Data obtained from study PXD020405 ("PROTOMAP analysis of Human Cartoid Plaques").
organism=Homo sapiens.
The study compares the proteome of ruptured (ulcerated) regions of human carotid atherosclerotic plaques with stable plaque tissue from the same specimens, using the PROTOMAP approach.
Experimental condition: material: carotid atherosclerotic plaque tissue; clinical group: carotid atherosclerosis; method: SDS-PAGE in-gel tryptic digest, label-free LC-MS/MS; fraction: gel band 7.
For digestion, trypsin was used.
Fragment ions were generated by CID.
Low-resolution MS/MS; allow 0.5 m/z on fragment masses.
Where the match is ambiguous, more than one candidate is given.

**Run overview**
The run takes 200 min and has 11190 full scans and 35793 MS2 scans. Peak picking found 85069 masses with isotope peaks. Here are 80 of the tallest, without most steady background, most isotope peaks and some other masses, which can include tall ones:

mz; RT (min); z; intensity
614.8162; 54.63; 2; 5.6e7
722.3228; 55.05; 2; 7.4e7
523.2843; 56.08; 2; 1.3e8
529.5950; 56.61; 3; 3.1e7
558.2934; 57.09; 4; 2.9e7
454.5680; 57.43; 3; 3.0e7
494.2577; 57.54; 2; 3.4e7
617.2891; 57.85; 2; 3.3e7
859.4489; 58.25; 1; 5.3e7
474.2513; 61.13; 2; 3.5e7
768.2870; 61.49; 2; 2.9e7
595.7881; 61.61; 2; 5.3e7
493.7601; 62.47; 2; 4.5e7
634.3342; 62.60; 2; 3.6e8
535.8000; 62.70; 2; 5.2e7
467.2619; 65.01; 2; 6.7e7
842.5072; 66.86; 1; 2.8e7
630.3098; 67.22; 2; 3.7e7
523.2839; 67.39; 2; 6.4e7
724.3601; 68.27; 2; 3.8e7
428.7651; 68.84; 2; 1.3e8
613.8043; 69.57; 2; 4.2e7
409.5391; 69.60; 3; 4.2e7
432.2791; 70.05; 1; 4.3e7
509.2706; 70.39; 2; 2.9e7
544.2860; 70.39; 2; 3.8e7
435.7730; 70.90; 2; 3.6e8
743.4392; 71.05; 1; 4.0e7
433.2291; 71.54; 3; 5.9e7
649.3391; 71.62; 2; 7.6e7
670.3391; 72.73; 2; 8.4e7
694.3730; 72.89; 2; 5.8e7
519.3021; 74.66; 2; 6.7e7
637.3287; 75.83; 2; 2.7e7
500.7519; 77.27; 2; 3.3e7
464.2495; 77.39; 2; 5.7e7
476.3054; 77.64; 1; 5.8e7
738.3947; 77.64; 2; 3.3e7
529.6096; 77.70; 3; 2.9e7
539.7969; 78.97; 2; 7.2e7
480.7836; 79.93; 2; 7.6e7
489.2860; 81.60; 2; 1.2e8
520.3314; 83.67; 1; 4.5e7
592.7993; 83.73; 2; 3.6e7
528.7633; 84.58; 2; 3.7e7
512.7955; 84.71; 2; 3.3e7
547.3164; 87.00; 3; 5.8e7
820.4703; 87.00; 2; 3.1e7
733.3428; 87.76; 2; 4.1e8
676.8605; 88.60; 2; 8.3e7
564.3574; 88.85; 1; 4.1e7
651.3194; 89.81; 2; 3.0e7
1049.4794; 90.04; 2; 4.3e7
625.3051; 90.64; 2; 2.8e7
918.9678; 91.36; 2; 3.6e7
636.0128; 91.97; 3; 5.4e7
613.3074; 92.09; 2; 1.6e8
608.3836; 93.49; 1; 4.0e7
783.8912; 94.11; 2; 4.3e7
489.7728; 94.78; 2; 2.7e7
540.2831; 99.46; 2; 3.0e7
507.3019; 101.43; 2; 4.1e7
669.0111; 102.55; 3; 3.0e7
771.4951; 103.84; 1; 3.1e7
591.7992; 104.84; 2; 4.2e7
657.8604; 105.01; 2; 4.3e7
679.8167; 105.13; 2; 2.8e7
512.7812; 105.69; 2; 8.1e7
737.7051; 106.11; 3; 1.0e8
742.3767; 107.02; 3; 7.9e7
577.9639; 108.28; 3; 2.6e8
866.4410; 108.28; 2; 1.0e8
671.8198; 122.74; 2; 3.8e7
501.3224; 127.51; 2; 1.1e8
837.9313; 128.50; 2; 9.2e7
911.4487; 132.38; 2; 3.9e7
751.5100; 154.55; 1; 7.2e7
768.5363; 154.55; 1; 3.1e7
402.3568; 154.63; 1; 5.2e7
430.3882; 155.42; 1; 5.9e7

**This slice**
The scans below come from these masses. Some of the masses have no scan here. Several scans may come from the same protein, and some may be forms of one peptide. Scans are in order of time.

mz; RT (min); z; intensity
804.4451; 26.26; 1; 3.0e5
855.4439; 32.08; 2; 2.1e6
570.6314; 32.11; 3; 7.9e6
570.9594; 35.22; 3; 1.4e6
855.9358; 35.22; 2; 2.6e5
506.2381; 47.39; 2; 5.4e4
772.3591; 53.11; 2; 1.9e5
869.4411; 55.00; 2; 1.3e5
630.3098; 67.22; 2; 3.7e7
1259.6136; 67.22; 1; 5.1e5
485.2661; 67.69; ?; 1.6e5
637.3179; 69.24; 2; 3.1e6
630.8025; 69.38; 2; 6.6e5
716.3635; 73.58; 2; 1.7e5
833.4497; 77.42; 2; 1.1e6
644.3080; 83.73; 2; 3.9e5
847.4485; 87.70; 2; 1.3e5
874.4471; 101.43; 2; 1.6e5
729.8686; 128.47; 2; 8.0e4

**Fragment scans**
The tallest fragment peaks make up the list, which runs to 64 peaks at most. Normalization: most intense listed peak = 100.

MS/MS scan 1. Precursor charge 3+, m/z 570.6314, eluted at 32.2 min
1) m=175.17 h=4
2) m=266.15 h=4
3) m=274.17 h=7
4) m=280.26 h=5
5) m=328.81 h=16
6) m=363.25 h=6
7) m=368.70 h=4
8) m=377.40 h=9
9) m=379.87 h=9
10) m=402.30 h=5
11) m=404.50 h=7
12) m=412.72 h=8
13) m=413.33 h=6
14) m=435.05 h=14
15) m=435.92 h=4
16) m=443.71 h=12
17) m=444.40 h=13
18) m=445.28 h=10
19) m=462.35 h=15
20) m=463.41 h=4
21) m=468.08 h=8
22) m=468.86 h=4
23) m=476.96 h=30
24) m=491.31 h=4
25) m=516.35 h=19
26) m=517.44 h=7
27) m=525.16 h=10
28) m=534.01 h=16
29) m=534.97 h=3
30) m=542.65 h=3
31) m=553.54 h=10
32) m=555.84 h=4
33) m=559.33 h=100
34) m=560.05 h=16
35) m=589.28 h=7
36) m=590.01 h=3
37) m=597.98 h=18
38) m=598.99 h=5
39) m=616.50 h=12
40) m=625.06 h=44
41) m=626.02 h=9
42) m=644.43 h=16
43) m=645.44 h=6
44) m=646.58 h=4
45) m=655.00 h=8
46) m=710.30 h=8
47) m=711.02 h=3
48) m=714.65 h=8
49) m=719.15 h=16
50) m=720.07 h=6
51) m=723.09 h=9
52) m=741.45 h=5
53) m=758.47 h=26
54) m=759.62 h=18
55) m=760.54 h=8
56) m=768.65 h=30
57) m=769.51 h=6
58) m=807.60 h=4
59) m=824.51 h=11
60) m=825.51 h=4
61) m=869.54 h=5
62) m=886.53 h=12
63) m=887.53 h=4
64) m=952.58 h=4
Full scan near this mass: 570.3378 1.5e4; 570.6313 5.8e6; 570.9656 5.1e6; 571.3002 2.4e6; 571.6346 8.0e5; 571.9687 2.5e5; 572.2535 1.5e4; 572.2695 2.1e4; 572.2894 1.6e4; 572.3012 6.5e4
Matched peaks:
- y1 +R, 175.17
- y2 +V, 274.17
- y3 +Q, 402.30
- y4 +N, 516.35
- y5 +Q, 644.43
- y6 +N, 758.47
- y6 2+, 379.87
- y7 +Q, 886.53
- y7 2+, 443.71
- y11 2+, 625.06
- y13 2+ +PV, 723.09
- b2 +QH, 266.15
- b3 +P, 363.25
- b4 +V, 462.35
- b5 +P, 559.33
- b5 2+, 280.26
- b6 2+ +P, 328.81
- b7 2+ +P, 377.40
- b8 +A, 824.51
- b8 2+, 412.72
- b9 +Q, 952.58
- b9 2+, 476.96
- b10 2+ +N, 534.01
- b11 2+ +Q, 597.98
- b12 2+ +N, 655.00
- b13 2+ +Q, 719.15
- b14 2+ +V, 768.65
- y6-NH3, 741.45
- b4 isotope, 463.41
- y4 isotope, 517.44
- y5 isotope, 645.44
- b8 isotope, 825.51
- y7 isotope, 887.53
Best hit: QHPVPPPAQNQNQVR, 0.99
Protein: Zyxin (ZYX, Q15942)

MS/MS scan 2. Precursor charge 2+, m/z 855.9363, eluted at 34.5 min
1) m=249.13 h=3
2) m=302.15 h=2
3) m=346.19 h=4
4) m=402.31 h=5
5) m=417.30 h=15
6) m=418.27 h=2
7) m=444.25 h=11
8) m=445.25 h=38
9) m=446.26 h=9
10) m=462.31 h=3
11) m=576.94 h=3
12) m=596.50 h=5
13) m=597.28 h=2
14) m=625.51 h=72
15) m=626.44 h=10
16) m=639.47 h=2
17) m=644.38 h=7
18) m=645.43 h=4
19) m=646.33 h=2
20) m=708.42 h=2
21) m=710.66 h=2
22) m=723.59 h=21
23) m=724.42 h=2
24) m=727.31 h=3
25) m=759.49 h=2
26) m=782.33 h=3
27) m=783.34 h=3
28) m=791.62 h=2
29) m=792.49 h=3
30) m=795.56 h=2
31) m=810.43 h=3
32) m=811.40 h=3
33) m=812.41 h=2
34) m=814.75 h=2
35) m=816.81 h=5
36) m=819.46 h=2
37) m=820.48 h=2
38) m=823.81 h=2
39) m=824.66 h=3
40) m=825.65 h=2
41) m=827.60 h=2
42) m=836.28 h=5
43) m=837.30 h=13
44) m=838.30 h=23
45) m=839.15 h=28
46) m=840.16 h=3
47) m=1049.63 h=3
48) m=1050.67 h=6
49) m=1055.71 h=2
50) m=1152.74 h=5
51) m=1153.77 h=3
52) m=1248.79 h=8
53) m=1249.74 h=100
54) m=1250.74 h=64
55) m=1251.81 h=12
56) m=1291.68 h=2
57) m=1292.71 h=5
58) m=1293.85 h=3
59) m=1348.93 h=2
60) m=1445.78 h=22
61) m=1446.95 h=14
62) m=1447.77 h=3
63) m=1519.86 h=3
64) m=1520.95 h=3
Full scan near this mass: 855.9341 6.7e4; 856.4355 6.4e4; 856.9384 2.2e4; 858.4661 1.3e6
Relative to scan 1, the neutral mass is about 0.99 Da heavier. Shared peaks include scan 1's b4, y3, y5, y11 2+ and y13 2+.
Matched peaks:
- y3 +QVR, 402.31
- y5 +QN, 644.38
- y6 +N[Deamidated], 759.49
- y10, 1152.74
- y10 2+, 576.94
- y11 +P, 1249.74
- y11 2+, 625.51
- y13 +PV, 1445.78
- y13 2+, 723.59
- b4, 462.31
- b2-NH3, 249.13
- b3-NH3, 346.19
- b4-H2O, 444.25
- b4-NH3, 445.25
- b6-NH3, 639.47
- b10-H2O, 1049.63
- b10-NH3, 1050.67
- b12-H2O, 1291.68
- b12-NH3, 1292.71
- b14-NH3, 1519.86
- b4-NH3 isotope, 446.26
- y10 isotope, 1153.77
- y11 isotope, 1250.74
- b12-NH3 isotope, 1293.85
- y13 isotope, 1446.95
- b14-NH3 isotope, 1520.95
Best hit: QHPVPPPAQN[Deamidated]QNQVR, 0.80 or QHPVPPPAQNQN[Deamidated]QVR, 0.20
Same sequence; the site is what is uncertain.
Protein: Zyxin (ZYX, Q15942)

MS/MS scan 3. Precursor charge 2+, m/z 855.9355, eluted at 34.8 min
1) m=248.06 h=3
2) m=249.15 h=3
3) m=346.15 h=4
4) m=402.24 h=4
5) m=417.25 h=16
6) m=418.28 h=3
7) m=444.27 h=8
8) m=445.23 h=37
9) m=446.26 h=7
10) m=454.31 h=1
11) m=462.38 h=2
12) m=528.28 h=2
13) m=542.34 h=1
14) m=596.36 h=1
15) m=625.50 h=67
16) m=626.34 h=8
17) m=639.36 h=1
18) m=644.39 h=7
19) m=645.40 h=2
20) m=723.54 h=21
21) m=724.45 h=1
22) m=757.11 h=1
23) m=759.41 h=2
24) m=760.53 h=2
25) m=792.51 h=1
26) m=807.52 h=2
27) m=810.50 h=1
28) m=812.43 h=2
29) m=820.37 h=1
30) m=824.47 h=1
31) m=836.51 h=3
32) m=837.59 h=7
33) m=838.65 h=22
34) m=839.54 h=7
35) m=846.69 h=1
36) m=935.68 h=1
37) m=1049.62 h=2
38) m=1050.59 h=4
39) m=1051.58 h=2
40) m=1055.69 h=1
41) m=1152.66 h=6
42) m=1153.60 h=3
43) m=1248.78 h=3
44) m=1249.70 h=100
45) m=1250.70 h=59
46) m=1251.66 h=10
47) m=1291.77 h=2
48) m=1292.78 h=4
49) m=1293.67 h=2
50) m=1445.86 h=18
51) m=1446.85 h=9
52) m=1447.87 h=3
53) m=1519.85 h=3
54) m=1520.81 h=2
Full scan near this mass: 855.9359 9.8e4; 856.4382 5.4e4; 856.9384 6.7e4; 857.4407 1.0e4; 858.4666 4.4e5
Relative to scan 1, this peptide measures about 0.98 Da heavier. Recurring here: that scan's b4, b8, y3, y5, y11 2+ and y13 2+.
Matched peaks:
- y3 +QVR, 402.24
- y5 +QN, 644.39
- y6 +N[Deamidated], 759.41
- y10, 1152.66
- y11 +P, 1249.70
- y11 2+, 625.50
- y13 +PV, 1445.86
- y13 2+, 723.54
- b4, 462.38
- b8, 824.47
- b2-H2O, 248.06
- b2-NH3, 249.15
- b3-NH3, 346.15
- b4-NH3, 445.23
- b5-NH3, 542.34
- b6-NH3, 639.36
- b8-NH3, 807.52
- b10-H2O, 1049.62
- b10-NH3, 1050.59
- b12-H2O, 1291.77
- b12-NH3, 1292.78
- b14-NH3, 1519.85
- b4-NH3 isotope, 446.26
- y5 isotope, 645.40
- b10-NH3 isotope, 1051.58
- y10 isotope, 1153.60
- y11 isotope, 1250.70
- b12-NH3 isotope, 1293.67
- y13 isotope, 1446.85
- b14-NH3 isotope, 1520.81
Best hit: QHPVPPPAQN[Deamidated]QNQVR, 0.90 or QHPVPPPAQNQN[Deamidated]QVR, 0.10
Same sequence; the site is what is uncertain.
Protein: Zyxin (ZYX, Q15942)

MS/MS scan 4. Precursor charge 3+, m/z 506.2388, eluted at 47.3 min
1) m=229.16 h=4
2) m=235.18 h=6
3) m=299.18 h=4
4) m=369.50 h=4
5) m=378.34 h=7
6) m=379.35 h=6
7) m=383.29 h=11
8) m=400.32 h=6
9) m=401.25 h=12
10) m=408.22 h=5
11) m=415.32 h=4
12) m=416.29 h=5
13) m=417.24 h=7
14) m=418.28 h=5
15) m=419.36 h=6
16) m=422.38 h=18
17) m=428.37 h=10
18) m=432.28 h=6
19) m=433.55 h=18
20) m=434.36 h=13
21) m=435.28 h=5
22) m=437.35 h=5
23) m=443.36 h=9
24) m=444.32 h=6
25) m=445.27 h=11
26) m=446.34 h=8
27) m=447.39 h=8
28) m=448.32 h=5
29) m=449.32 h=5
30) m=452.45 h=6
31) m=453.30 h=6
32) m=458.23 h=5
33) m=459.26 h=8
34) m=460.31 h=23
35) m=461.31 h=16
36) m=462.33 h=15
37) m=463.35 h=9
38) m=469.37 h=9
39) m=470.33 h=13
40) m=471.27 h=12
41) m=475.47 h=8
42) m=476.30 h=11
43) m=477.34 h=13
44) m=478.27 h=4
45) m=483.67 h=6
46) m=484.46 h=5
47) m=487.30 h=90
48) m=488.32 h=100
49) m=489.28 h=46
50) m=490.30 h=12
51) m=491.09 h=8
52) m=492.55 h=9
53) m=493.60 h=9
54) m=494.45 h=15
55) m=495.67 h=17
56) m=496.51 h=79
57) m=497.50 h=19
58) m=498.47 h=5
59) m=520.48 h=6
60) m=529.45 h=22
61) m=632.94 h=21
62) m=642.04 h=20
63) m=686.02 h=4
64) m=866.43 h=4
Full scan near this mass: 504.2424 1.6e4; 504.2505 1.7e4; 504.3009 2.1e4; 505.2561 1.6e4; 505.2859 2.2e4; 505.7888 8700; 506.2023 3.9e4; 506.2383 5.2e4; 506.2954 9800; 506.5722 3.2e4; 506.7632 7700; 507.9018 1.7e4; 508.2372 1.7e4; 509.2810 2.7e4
Matched peaks: none
Best hit: no reliable match

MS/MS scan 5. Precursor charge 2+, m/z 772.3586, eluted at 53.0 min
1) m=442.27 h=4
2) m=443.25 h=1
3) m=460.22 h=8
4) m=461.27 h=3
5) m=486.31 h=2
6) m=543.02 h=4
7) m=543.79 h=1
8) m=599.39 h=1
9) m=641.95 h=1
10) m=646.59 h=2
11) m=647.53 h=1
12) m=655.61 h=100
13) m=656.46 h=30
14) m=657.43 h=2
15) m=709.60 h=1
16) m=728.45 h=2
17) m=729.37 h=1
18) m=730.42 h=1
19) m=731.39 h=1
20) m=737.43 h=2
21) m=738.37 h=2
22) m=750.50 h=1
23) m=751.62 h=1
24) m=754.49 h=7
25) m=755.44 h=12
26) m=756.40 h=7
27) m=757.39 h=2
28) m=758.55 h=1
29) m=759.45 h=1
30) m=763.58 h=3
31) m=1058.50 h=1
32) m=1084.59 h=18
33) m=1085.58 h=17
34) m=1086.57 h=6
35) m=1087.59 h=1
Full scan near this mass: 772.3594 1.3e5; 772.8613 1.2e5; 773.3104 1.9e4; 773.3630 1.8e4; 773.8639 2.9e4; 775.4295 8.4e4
Matched peaks:
- y4, 486.31
- y11, 1084.59
- y11 2+, 543.02
- y14 2+ +PGA, 655.61
- b5, 460.22
- b12, 1058.50
- b5-H2O, 442.27
- precursor-H2O 2+, 763.58
- b5-H2O isotope, 443.25
- b5 isotope, 461.27
Best hit: FSPGAPGGSGS[Formyl]QPNQK, 0.30 or FSPGAPGGS[Formyl]GSQPNQK, 0.05 or other, 0.65
Same sequence; the site is what is uncertain.
Protein: Zyxin (ZYX, Q15942), if the peptide is right

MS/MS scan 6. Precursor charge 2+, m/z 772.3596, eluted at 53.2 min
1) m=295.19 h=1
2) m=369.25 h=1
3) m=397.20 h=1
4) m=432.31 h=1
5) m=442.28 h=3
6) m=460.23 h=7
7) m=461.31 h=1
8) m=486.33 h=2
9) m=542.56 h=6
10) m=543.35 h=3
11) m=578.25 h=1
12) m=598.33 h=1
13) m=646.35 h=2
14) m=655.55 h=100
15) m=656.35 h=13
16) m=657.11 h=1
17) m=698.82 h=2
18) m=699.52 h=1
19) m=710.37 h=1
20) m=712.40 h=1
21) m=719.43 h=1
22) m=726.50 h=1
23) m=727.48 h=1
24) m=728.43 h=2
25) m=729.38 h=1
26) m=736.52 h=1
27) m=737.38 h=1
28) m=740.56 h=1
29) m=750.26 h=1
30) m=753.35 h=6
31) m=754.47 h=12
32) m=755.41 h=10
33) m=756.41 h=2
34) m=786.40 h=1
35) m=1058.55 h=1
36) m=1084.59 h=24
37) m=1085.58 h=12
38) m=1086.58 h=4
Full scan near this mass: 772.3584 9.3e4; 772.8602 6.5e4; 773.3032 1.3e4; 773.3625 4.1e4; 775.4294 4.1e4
Matched peaks:
- y11, 1084.59
- y14 2+ +PGA, 655.55
- b5, 460.23
- y14-H2O 2+, 646.35
- b5-H2O, 442.28
- b5 isotope, 461.31
- y11 isotope, 1085.58
Best hit: FSPGAPGGSGS[Formyl]QPNQK, 0.35 or other, 0.65
Protein: Zyxin (ZYX, Q15942), if the peptide is right

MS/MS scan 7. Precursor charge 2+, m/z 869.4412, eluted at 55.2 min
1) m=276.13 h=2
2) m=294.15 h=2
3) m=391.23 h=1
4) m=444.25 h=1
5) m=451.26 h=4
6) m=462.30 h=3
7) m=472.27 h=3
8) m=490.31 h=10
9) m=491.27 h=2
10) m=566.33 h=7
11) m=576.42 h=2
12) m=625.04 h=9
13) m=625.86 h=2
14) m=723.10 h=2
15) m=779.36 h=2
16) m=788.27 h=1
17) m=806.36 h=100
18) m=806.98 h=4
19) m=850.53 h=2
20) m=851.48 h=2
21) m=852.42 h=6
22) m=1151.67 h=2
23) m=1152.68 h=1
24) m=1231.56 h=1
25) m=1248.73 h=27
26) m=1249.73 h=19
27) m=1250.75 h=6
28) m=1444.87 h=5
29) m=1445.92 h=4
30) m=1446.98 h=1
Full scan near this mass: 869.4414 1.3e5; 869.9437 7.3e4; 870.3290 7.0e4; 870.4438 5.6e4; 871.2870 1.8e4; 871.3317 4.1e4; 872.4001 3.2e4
Matched peaks:
- y10, 1151.67
- y11 +P, 1248.73
- y11 2+, 625.04
- y13 +PV, 1444.87
- b2 +[Formyl]-QH, 294.15
- b3 +P, 391.23
- b4 +V, 490.31
- b8, 852.42
- b2-H2O, 276.13
- b4-H2O, 472.27
- a4, 462.30
- b4 isotope, 491.27
- y10 isotope, 1152.68
- y11 isotope, 1249.73
- y13 isotope, 1445.92
Best hit: [Formyl]-QHPVPPPAQNQNQVR, 0.40 or other, 0.60
Protein: Zyxin (ZYX, Q15942), if the peptide is right

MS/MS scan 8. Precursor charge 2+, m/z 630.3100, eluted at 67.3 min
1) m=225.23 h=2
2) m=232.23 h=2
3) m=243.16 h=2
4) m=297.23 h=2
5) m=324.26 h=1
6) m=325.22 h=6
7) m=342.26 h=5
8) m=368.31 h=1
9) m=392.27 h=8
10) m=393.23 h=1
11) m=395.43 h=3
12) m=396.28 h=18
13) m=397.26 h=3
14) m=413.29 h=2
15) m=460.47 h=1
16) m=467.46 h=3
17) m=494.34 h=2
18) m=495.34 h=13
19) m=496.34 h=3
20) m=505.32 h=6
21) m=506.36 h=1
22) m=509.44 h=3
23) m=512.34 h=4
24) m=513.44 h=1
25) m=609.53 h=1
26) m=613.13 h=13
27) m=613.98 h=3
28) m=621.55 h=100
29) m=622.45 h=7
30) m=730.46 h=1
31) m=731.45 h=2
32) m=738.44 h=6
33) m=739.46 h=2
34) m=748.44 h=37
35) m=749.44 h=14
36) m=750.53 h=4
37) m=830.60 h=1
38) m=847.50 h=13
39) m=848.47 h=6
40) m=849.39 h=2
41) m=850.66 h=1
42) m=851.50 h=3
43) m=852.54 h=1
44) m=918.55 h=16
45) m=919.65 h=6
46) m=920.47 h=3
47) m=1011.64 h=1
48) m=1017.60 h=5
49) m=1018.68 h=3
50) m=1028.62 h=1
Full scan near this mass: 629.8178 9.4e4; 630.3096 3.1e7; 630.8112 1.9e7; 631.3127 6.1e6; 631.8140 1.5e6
Matched peaks:
- y2 +GR, 232.23
- y3 +C[Carbamidomethyl], 392.27
- y4 +L, 505.32
- y6 +NE, 748.44
- y7 +V, 847.50
- y8 +A, 918.55
- y9 +V, 1017.60
- y9 2+, 509.44
- b2 +QN, 243.16
- b3 +V, 342.26
- b4 +A, 413.29
- b5 +V, 512.34
- b3-H2O, 324.26
- b3-NH3, 325.22
- b4-H2O, 395.43
- b4-NH3, 396.28
- b5-H2O, 494.34
- b5-NH3, 495.34
- b7-NH3, 738.44
- b8-NH3, 851.50
- precursor-H2O 2+, 621.55
- y3 isotope, 393.23
- b4-NH3 isotope, 397.26
- b5-NH3 isotope, 496.34
- y4 isotope, 506.36
- b5 isotope, 513.44
- b7-NH3 isotope, 739.46
- y6 isotope, 749.44
- y7 isotope, 848.47
- b8-NH3 isotope, 852.54
- y8 isotope, 919.65
- y9 isotope, 1018.68
Best hit: QNVAVNELC[Carbamidomethyl]GR, 0.99
Protein: Zyxin (ZYX, Q15942)

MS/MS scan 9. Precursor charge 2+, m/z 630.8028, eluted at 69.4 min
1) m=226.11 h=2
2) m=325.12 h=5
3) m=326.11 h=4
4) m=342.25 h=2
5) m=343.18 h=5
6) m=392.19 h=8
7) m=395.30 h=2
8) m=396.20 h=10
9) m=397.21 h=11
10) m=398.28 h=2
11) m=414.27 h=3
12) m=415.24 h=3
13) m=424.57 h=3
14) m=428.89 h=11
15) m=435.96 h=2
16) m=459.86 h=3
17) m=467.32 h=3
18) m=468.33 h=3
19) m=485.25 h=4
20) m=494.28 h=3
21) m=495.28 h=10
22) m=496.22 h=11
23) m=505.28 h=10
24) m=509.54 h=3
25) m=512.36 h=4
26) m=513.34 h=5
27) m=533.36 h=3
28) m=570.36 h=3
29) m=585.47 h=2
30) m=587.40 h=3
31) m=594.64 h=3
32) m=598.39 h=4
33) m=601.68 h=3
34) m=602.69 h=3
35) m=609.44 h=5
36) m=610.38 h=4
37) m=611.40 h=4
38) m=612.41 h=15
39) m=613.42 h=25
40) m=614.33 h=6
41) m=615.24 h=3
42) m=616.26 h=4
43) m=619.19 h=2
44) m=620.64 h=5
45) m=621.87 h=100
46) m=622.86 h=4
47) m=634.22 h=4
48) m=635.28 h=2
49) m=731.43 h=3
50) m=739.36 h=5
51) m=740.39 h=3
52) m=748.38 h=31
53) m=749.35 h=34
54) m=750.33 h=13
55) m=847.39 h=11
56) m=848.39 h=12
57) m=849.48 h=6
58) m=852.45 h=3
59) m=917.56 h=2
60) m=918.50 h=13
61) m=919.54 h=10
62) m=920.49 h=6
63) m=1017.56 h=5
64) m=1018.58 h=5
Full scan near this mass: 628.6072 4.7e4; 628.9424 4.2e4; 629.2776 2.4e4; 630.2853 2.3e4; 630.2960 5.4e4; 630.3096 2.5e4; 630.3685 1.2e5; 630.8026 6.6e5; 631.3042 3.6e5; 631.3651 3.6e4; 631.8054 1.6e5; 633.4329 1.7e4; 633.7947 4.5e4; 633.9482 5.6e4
Compared with scan 8, this peptide measures about 0.99 Da heavier. The peaks in common include scan 8's y3, y4, y6, y7, y8 and y9.
Matched peaks:
- y3 +C[Carbamidomethyl]GR, 392.19
- y4 +L, 505.28
- y6 +NE, 748.38
- y7 +V, 847.39
- y8 +A, 918.50
- y9 +V, 1017.56
- b3 +QN[Deamidated]V, 343.18
- b4 +A, 414.27
- b5 +V, 513.34
- y5-H2O, 616.26
- y6-NH3, 731.43
- b2-H2O, 226.11
- b3-H2O, 325.12
- b4-H2O, 396.20
- b4-NH3, 397.21
- b5-H2O, 495.28
- b5-NH3, 496.22
- b7-NH3, 739.36
- b8-NH3, 852.45
- a5, 485.25
- precursor-H2O 2+, 621.87
- b4-NH3 isotope, 398.28
Best hit: QN[Deamidated]VAVNELC[Carbamidomethyl]GR, 0.90 or QNVAVN[Deamidated]ELC[Carbamidomethyl]GR, 0.05
Same sequence; the site is what is uncertain.
Protein: Zyxin (ZYX, Q15942)

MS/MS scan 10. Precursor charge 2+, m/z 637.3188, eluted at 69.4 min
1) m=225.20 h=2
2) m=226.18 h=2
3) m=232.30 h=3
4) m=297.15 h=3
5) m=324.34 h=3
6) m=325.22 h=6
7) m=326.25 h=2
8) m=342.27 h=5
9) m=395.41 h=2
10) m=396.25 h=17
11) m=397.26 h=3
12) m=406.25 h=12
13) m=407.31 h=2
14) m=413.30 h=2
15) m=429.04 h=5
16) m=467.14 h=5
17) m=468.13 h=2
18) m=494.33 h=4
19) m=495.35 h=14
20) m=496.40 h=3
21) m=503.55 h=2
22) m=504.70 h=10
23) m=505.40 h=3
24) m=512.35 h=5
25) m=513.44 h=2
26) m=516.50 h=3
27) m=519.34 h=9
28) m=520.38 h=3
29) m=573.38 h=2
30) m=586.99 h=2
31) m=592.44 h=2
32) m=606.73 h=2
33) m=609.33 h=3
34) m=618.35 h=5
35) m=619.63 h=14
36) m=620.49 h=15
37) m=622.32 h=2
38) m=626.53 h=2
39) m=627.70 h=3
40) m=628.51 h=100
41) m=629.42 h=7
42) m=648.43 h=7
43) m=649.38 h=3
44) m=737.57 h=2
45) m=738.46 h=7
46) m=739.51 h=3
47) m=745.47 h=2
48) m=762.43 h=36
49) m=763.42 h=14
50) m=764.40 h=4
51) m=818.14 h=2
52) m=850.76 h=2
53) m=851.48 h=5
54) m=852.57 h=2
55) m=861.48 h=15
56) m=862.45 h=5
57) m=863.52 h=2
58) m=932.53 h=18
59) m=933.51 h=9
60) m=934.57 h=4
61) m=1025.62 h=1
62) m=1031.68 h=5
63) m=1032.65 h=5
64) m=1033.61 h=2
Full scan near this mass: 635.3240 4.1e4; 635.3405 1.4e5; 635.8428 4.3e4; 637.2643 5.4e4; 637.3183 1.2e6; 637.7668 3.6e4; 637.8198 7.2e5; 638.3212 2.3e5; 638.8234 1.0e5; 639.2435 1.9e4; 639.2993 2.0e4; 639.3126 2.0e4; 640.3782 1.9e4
Relative to scan 8, the neutral mass is about 14.02 Da heavier. Shared peaks include scan 8's b3, b5 and y2. Moved by the same mass: scan 8's y3 to 406.25, y4 to 519.34, y6 to 762.43, y7 to 861.48, y8 to 932.53.
Matched peaks:
- y2 +GR, 232.30
- y3 +C[Propionamide], 406.25
- y4 +L, 519.34
- y5 +E, 648.43
- y6 +N, 762.43
- y7 +V, 861.48
- y8 +A, 932.53
- y9 +V, 1031.68
- y9 2+, 516.50
- b3 +QNV, 342.27
- b5 +AV, 512.35
- y6-NH3, 745.47
- b2-NH3, 226.18
- b3-H2O, 324.34
- b3-NH3, 325.22
- b4-H2O, 395.41
- b4-NH3, 396.25
- b5-H2O, 494.33
- b5-NH3, 495.35
- b6-NH3, 609.33
- b7-NH3, 738.46
- b8-NH3, 851.48
- precursor-H2O 2+, 628.51
- b4-NH3 isotope, 397.26
- y3 isotope, 407.31
- b5-NH3 isotope, 496.40
- b5 isotope, 513.44
- y4 isotope, 520.38
- y5 isotope, 649.38
- b7-NH3 isotope, 739.51
- y6 isotope, 763.42
- b8-NH3 isotope, 852.57
- y7 isotope, 862.45
- y8 isotope, 933.51
Best hit: QNVAVNELC[Propionamide]GR, 0.90
Protein: Zyxin (ZYX, Q15942)

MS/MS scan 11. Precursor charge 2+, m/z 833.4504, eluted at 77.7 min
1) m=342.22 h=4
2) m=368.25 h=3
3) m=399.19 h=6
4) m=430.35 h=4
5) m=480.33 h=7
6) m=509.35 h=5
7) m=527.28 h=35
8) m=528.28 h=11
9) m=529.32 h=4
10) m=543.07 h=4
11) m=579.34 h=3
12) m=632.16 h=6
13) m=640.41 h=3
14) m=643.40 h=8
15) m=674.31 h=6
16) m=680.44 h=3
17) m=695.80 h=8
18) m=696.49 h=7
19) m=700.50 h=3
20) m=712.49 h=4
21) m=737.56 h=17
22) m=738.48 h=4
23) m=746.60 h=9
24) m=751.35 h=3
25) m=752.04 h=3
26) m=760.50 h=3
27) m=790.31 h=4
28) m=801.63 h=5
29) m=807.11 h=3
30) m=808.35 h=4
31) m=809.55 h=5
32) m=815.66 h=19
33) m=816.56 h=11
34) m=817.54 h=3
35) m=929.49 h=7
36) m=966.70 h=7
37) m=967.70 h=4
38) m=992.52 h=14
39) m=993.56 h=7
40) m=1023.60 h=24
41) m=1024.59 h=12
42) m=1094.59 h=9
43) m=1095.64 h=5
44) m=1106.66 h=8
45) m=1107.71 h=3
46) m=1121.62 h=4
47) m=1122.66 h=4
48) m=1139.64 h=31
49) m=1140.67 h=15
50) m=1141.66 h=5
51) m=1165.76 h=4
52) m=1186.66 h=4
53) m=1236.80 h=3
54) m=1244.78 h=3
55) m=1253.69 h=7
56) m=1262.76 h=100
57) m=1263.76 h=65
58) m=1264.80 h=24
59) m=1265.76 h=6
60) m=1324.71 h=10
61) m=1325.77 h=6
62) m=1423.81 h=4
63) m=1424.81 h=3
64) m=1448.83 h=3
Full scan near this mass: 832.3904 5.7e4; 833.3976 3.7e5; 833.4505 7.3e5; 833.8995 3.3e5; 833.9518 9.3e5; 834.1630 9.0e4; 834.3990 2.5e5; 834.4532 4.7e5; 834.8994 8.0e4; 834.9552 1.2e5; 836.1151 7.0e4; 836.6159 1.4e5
Matched peaks:
- y3 +PWK, 430.35
- y4 +P, 527.28
- y5 +L, 640.41
- y6 +P, 737.56
- y9 +GTA, 966.70
- y10 +G, 1023.60
- y11 +A, 1094.59
- y12 +A, 1165.76
- y13 +P, 1262.76
- y14 2+ +K, 695.80
- y15 2+ +T, 746.60
- b7, 643.40
- b8 +G, 700.50
- b11 +GTA, 929.49
- b13 +PL, 1139.64
- b14 +P, 1236.80
- y4-H2O, 509.35
- y13-H2O, 1244.78
- b13-H2O, 1121.62
- y4 isotope, 528.28
- y6 isotope, 738.48
- y9 isotope, 967.70
- y10 isotope, 1024.59
- y11 isotope, 1095.64
- b13 isotope, 1140.67
- y13 isotope, 1263.76
Best hit: SSTKPAAGGTAPLPPWK, 0.99
Protein: Zyxin (ZYX, Q15942)

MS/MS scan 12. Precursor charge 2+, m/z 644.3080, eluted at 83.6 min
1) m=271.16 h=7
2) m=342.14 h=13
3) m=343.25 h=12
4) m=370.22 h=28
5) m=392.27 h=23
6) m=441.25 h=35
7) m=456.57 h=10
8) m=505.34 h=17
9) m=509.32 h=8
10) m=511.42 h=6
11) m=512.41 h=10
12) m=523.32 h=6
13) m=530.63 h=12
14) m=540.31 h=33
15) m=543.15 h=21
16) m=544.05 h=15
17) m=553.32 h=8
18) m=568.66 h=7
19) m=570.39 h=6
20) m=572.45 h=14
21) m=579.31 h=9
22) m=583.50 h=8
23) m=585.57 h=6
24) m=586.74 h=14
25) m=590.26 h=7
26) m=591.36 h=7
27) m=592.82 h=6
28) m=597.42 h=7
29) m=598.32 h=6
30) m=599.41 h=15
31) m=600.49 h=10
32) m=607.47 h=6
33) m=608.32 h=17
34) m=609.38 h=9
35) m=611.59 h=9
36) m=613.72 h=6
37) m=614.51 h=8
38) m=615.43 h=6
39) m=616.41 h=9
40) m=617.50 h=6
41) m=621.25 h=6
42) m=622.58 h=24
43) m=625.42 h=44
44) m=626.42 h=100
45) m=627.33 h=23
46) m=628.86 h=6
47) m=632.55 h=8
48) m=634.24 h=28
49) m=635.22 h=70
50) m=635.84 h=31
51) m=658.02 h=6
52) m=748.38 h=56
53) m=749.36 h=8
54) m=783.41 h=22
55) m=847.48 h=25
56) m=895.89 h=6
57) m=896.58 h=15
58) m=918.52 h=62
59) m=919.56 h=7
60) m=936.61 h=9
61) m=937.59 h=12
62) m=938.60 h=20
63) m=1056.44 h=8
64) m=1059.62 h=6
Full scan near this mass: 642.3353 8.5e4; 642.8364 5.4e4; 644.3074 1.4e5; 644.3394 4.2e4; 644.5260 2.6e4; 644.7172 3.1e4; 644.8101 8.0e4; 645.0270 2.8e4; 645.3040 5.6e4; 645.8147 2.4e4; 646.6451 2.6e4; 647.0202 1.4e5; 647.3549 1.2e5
Against scan 8, this peptide measures about 28.00 Da heavier. Shared peaks include that scan's y3, y4, y6, y7, y8 and y9 2+. Moved by the same mass: that scan's b2 to 271.16, b3 to 370.22, b4 to 441.25, b5 to 540.31.
Matched peaks:
- y3 +C[Carbamidomethyl]GR, 392.27
- y4 +L, 505.34
- y5 +E, 634.24
- y6 +N, 748.38
- y7 +V, 847.48
- y8 +A, 918.52
- y9 2+ +V, 509.32
- b2 +[Formyl]-QN, 271.16
- b3 +V, 370.22
- b4 +A, 441.25
- b5 +V, 540.31
- b7 +NE, 783.41
- b8 +L, 896.58
- b9 +C[Carbamidomethyl], 1056.44
- b5-NH3, 523.32
- a3, 342.14
- precursor-H2O 2+, 635.22
- y6 isotope, 749.36
- y8 isotope, 919.56
Best hit: [Formyl]-QNVAVNELC[Carbamidomethyl]GR, 0.90
Protein: Zyxin (ZYX, Q15942)

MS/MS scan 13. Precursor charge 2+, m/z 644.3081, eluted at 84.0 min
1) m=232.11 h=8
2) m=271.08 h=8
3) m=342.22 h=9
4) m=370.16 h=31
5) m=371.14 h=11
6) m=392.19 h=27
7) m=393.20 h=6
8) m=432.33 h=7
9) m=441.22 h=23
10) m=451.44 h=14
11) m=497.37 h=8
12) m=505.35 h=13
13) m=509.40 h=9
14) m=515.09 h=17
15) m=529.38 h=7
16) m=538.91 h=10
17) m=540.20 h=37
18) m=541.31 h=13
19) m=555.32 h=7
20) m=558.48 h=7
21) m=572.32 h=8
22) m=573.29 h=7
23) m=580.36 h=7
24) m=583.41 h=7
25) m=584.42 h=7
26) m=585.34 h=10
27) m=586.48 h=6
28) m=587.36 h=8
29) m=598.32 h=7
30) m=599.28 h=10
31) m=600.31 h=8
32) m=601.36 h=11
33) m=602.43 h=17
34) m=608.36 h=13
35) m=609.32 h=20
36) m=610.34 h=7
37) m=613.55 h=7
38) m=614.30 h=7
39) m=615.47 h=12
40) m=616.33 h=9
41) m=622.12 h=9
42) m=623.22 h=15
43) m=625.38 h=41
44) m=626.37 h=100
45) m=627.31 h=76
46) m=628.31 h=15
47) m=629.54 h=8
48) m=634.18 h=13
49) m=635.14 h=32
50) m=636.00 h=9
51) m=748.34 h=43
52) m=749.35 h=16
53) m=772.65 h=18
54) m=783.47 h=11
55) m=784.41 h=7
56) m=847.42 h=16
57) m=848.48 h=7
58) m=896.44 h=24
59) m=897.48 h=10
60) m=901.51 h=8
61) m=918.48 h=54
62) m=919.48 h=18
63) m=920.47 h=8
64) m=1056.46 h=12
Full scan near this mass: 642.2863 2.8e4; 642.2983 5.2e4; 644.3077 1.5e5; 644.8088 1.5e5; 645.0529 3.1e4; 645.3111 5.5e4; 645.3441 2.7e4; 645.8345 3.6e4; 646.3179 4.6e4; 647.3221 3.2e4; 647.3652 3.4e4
The same precursor as scan 12 and at about the same time. The peaks in common include scan 12's b9, y3, y4, y5, y6, y7, y8 and y9 2+.
Matched peaks:
- y2 +GR, 232.11
- y3 +C[Carbamidomethyl], 392.19
- y4 +L, 505.35
- y5 +E, 634.18
- y6 +N, 748.34
- y7 +V, 847.42
- y8 +A, 918.48
- y9 2+ +V, 509.40
- b2 +[Formyl]-QN, 271.08
- b3 +V, 370.16
- b4 +A, 441.22
- b5 +V, 540.20
- b7 +NE, 783.47
- b8 +L, 896.44
- b9 +C[Carbamidomethyl], 1056.46
- y8-NH3, 901.51
- a3, 342.22
- precursor-H2O 2+, 635.14
- y3 isotope, 393.20
- b5 isotope, 541.31
- y6 isotope, 749.35
- b7 isotope, 784.41
- y7 isotope, 848.48
- b8 isotope, 897.48
- y8 isotope, 919.48
Best hit: [Formyl]-QNVAVNELC[Carbamidomethyl]GR, 0.90
Protein: Zyxin (ZYX, Q15942)

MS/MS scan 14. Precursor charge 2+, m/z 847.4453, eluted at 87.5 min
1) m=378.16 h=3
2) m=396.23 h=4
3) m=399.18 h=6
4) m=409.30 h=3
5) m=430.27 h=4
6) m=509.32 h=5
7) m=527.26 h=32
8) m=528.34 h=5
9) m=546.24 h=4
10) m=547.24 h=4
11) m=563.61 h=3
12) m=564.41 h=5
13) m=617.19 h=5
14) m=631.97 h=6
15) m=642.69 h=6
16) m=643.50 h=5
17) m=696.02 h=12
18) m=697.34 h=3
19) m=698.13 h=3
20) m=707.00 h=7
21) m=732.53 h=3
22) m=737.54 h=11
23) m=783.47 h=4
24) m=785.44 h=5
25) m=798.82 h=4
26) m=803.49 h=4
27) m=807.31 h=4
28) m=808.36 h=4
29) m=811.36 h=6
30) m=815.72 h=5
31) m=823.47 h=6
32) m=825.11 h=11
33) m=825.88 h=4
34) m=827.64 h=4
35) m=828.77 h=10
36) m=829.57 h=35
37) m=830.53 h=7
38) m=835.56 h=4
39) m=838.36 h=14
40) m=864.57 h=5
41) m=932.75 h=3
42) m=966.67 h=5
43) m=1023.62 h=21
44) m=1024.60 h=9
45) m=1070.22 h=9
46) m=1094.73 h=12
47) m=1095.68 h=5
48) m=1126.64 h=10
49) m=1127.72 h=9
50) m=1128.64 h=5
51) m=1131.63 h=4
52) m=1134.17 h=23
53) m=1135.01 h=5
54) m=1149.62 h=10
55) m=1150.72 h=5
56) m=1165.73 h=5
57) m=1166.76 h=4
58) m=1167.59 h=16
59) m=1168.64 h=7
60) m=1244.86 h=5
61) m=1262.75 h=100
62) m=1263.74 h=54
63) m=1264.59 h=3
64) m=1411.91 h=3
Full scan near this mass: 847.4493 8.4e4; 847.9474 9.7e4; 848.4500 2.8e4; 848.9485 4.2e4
Relative to scan 11, this peptide measures about 27.99 Da heavier. Shared peaks include scan 11's y4, y6, y9, y10, y11, y12, y13 and y14 2+. Shifted by that mass: scan 11's b13 to 1167.59.
Matched peaks:
- y3 +PWK, 430.27
- y4 +P, 527.26
- y6 +PL, 737.54
- y7 +A, 808.36
- y9 +GT, 966.67
- y10 +G, 1023.62
- y11 +A, 1094.73
- y12 +A, 1165.73
- y13 +P, 1262.75
- y13 2+, 631.97
- y14 2+ +K, 696.02
- b9, 785.44
- b13, 1167.59
- y4-H2O, 509.32
- y13-H2O, 1244.86
- b13-H2O, 1149.62
- precursor-H2O 2+, 838.36
- y4 isotope, 528.34
- y10 isotope, 1024.60
- y11 isotope, 1095.68
- y12 isotope, 1166.76
- b13 isotope, 1168.64
- y13 isotope, 1263.74
Best hit: [Formyl]-SSTKPAAGGTAPLPPWK, 0.65 or SS[Formyl]TKPAAGGTAPLPPWK, 0.10 or S[Formyl]STKPAAGGTAPLPPWK, 0.05 or other, 0.20
Same sequence; the site is what is uncertain.
Protein: Zyxin (ZYX, Q15942)

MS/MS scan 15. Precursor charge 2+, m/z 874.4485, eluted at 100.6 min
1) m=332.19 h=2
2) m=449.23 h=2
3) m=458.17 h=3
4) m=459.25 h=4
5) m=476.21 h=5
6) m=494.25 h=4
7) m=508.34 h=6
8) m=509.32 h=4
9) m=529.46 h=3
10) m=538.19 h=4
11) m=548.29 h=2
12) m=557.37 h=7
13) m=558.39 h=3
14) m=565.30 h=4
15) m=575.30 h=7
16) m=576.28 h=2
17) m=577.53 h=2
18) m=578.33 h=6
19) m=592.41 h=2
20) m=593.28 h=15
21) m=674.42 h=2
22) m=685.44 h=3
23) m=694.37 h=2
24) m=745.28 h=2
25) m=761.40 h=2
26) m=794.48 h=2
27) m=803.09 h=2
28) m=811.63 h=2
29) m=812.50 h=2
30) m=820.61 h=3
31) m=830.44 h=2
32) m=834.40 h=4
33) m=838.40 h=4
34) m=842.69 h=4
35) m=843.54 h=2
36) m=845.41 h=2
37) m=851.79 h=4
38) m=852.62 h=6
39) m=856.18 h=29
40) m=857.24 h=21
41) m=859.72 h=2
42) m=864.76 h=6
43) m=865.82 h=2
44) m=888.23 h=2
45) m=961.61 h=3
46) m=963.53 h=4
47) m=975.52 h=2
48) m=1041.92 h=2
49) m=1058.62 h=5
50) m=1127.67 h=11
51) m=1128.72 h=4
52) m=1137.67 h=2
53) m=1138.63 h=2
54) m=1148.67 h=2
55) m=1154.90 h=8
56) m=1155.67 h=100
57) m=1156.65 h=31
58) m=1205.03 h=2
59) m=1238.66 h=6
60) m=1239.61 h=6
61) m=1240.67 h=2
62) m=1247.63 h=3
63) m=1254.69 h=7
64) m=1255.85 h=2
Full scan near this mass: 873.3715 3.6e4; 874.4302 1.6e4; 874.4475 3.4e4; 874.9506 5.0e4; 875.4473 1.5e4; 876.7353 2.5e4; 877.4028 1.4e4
Matched peaks:
- y6, 694.37
- y9 +PVA, 961.61
- y10 +P, 1058.62
- y11 +P, 1155.67
- y11 2+, 578.33
- y12 +V, 1254.69
- b5, 494.25
- b6 +V, 593.28
- y5-NH3, 548.29
- y11-H2O, 1137.67
- b5-H2O, 476.21
- b6-H2O, 575.30
- y11 isotope, 1156.65
- y12 isotope, 1255.85
Best hit: VSSGYVPPPVAT[Formyl]PFSSK, 0.40 or other, 0.60
Protein: Zyxin (ZYX, Q15942), if the peptide is right

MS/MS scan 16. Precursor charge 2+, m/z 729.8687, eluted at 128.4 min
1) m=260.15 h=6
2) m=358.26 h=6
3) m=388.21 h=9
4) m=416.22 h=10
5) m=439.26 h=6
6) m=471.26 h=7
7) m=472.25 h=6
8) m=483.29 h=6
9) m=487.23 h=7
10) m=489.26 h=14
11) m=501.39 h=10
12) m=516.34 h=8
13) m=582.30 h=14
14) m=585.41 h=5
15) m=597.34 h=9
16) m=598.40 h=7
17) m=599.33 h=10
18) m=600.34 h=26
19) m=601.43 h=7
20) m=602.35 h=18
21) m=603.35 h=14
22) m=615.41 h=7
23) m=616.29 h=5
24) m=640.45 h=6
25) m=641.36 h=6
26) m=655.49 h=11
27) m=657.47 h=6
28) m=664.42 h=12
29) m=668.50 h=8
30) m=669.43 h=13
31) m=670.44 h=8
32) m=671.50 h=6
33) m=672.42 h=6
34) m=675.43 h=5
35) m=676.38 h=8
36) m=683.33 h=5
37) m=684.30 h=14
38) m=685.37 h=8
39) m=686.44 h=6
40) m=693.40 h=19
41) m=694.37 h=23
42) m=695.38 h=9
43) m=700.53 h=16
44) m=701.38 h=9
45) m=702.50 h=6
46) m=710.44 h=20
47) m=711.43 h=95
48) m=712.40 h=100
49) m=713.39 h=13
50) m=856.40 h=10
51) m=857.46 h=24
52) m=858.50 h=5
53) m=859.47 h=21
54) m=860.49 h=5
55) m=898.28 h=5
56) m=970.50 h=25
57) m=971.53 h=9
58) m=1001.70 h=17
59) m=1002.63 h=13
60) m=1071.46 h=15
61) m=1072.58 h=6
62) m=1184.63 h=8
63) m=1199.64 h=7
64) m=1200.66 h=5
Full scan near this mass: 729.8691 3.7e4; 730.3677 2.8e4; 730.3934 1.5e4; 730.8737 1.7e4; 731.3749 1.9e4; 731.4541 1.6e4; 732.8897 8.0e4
Matched peaks:
- y2 +QL, 260.15
- y3 +Q, 388.21
- y4 +T, 489.26
- y5 +L, 602.35
- y7 +EQ, 859.47
- b3 +EVE, 358.26
- b4 +E, 487.23
- b5 +L, 600.34
- b7 +EQ, 857.46
- b8 +L, 970.50
- b9 +T, 1071.46
- b10 +Q, 1199.64
- y4-H2O, 471.26
- y5-NH3, 585.41
- y6-H2O, 712.40
- b5-H2O, 582.30
- b6-H2O, 711.43
- b5 isotope, 601.43
- b7 isotope, 858.50
- y7 isotope, 860.49
- b8 isotope, 971.53
- b9 isotope, 1072.58
- b10 isotope, 1200.66
Best hit: EVEELEQLTQQL, 0.99
Protein: Zyxin (ZYX, Q15942)

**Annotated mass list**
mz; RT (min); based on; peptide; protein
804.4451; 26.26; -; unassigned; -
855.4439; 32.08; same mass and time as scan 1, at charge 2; QHPVPPPAQNQNQVR; ZYX
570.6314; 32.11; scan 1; QHPVPPPAQNQNQVR; ZYX
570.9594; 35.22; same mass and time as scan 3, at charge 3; QHPVPPPAQN[Deamidated]QNQVR (site uncertain); ZYX
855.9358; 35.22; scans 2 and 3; QHPVPPPAQN[Deamidated]QNQVR (site uncertain); ZYX
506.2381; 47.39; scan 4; unassigned; -
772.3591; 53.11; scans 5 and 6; FSPGAPGGSGS[Formyl]QPNQK (only a guess); ZYX, if the peptide is right
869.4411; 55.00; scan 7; [Formyl]-QHPVPPPAQNQNQVR (only a guess); ZYX, if the peptide is right
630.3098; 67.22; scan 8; QNVAVNELC[Carbamidomethyl]GR; ZYX
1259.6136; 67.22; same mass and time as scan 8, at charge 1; QNVAVNELC[Carbamidomethyl]GR; ZYX
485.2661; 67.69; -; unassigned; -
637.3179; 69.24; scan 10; QNVAVNELC[Propionamide]GR; ZYX
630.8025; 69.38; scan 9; QN[Deamidated]VAVNELC[Carbamidomethyl]GR (site uncertain); ZYX
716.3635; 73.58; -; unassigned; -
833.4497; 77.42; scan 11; SSTKPAAGGTAPLPPWK; ZYX
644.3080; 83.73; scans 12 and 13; [Formyl]-QNVAVNELC[Carbamidomethyl]GR; ZYX
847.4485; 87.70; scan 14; [Formyl]-SSTKPAAGGTAPLPPWK (site uncertain); ZYX
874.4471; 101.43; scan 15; VSSGYVPPPVAT[Formyl]PFSSK (only a guess); ZYX, if the peptide is right
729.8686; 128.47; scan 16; EVEELEQLTQQL; ZYX

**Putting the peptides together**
- Scans 1, 2, 3, 8, 9, 10, 11, 12, 13, 14 and 16: 4 peptides of Zyxin (ZYX, Q15942). These scans cover residues 185-201, 329-343, 355-366 and 376-386 of its 572 residues. Scans 5, 6, 7 and 15 may belong here too.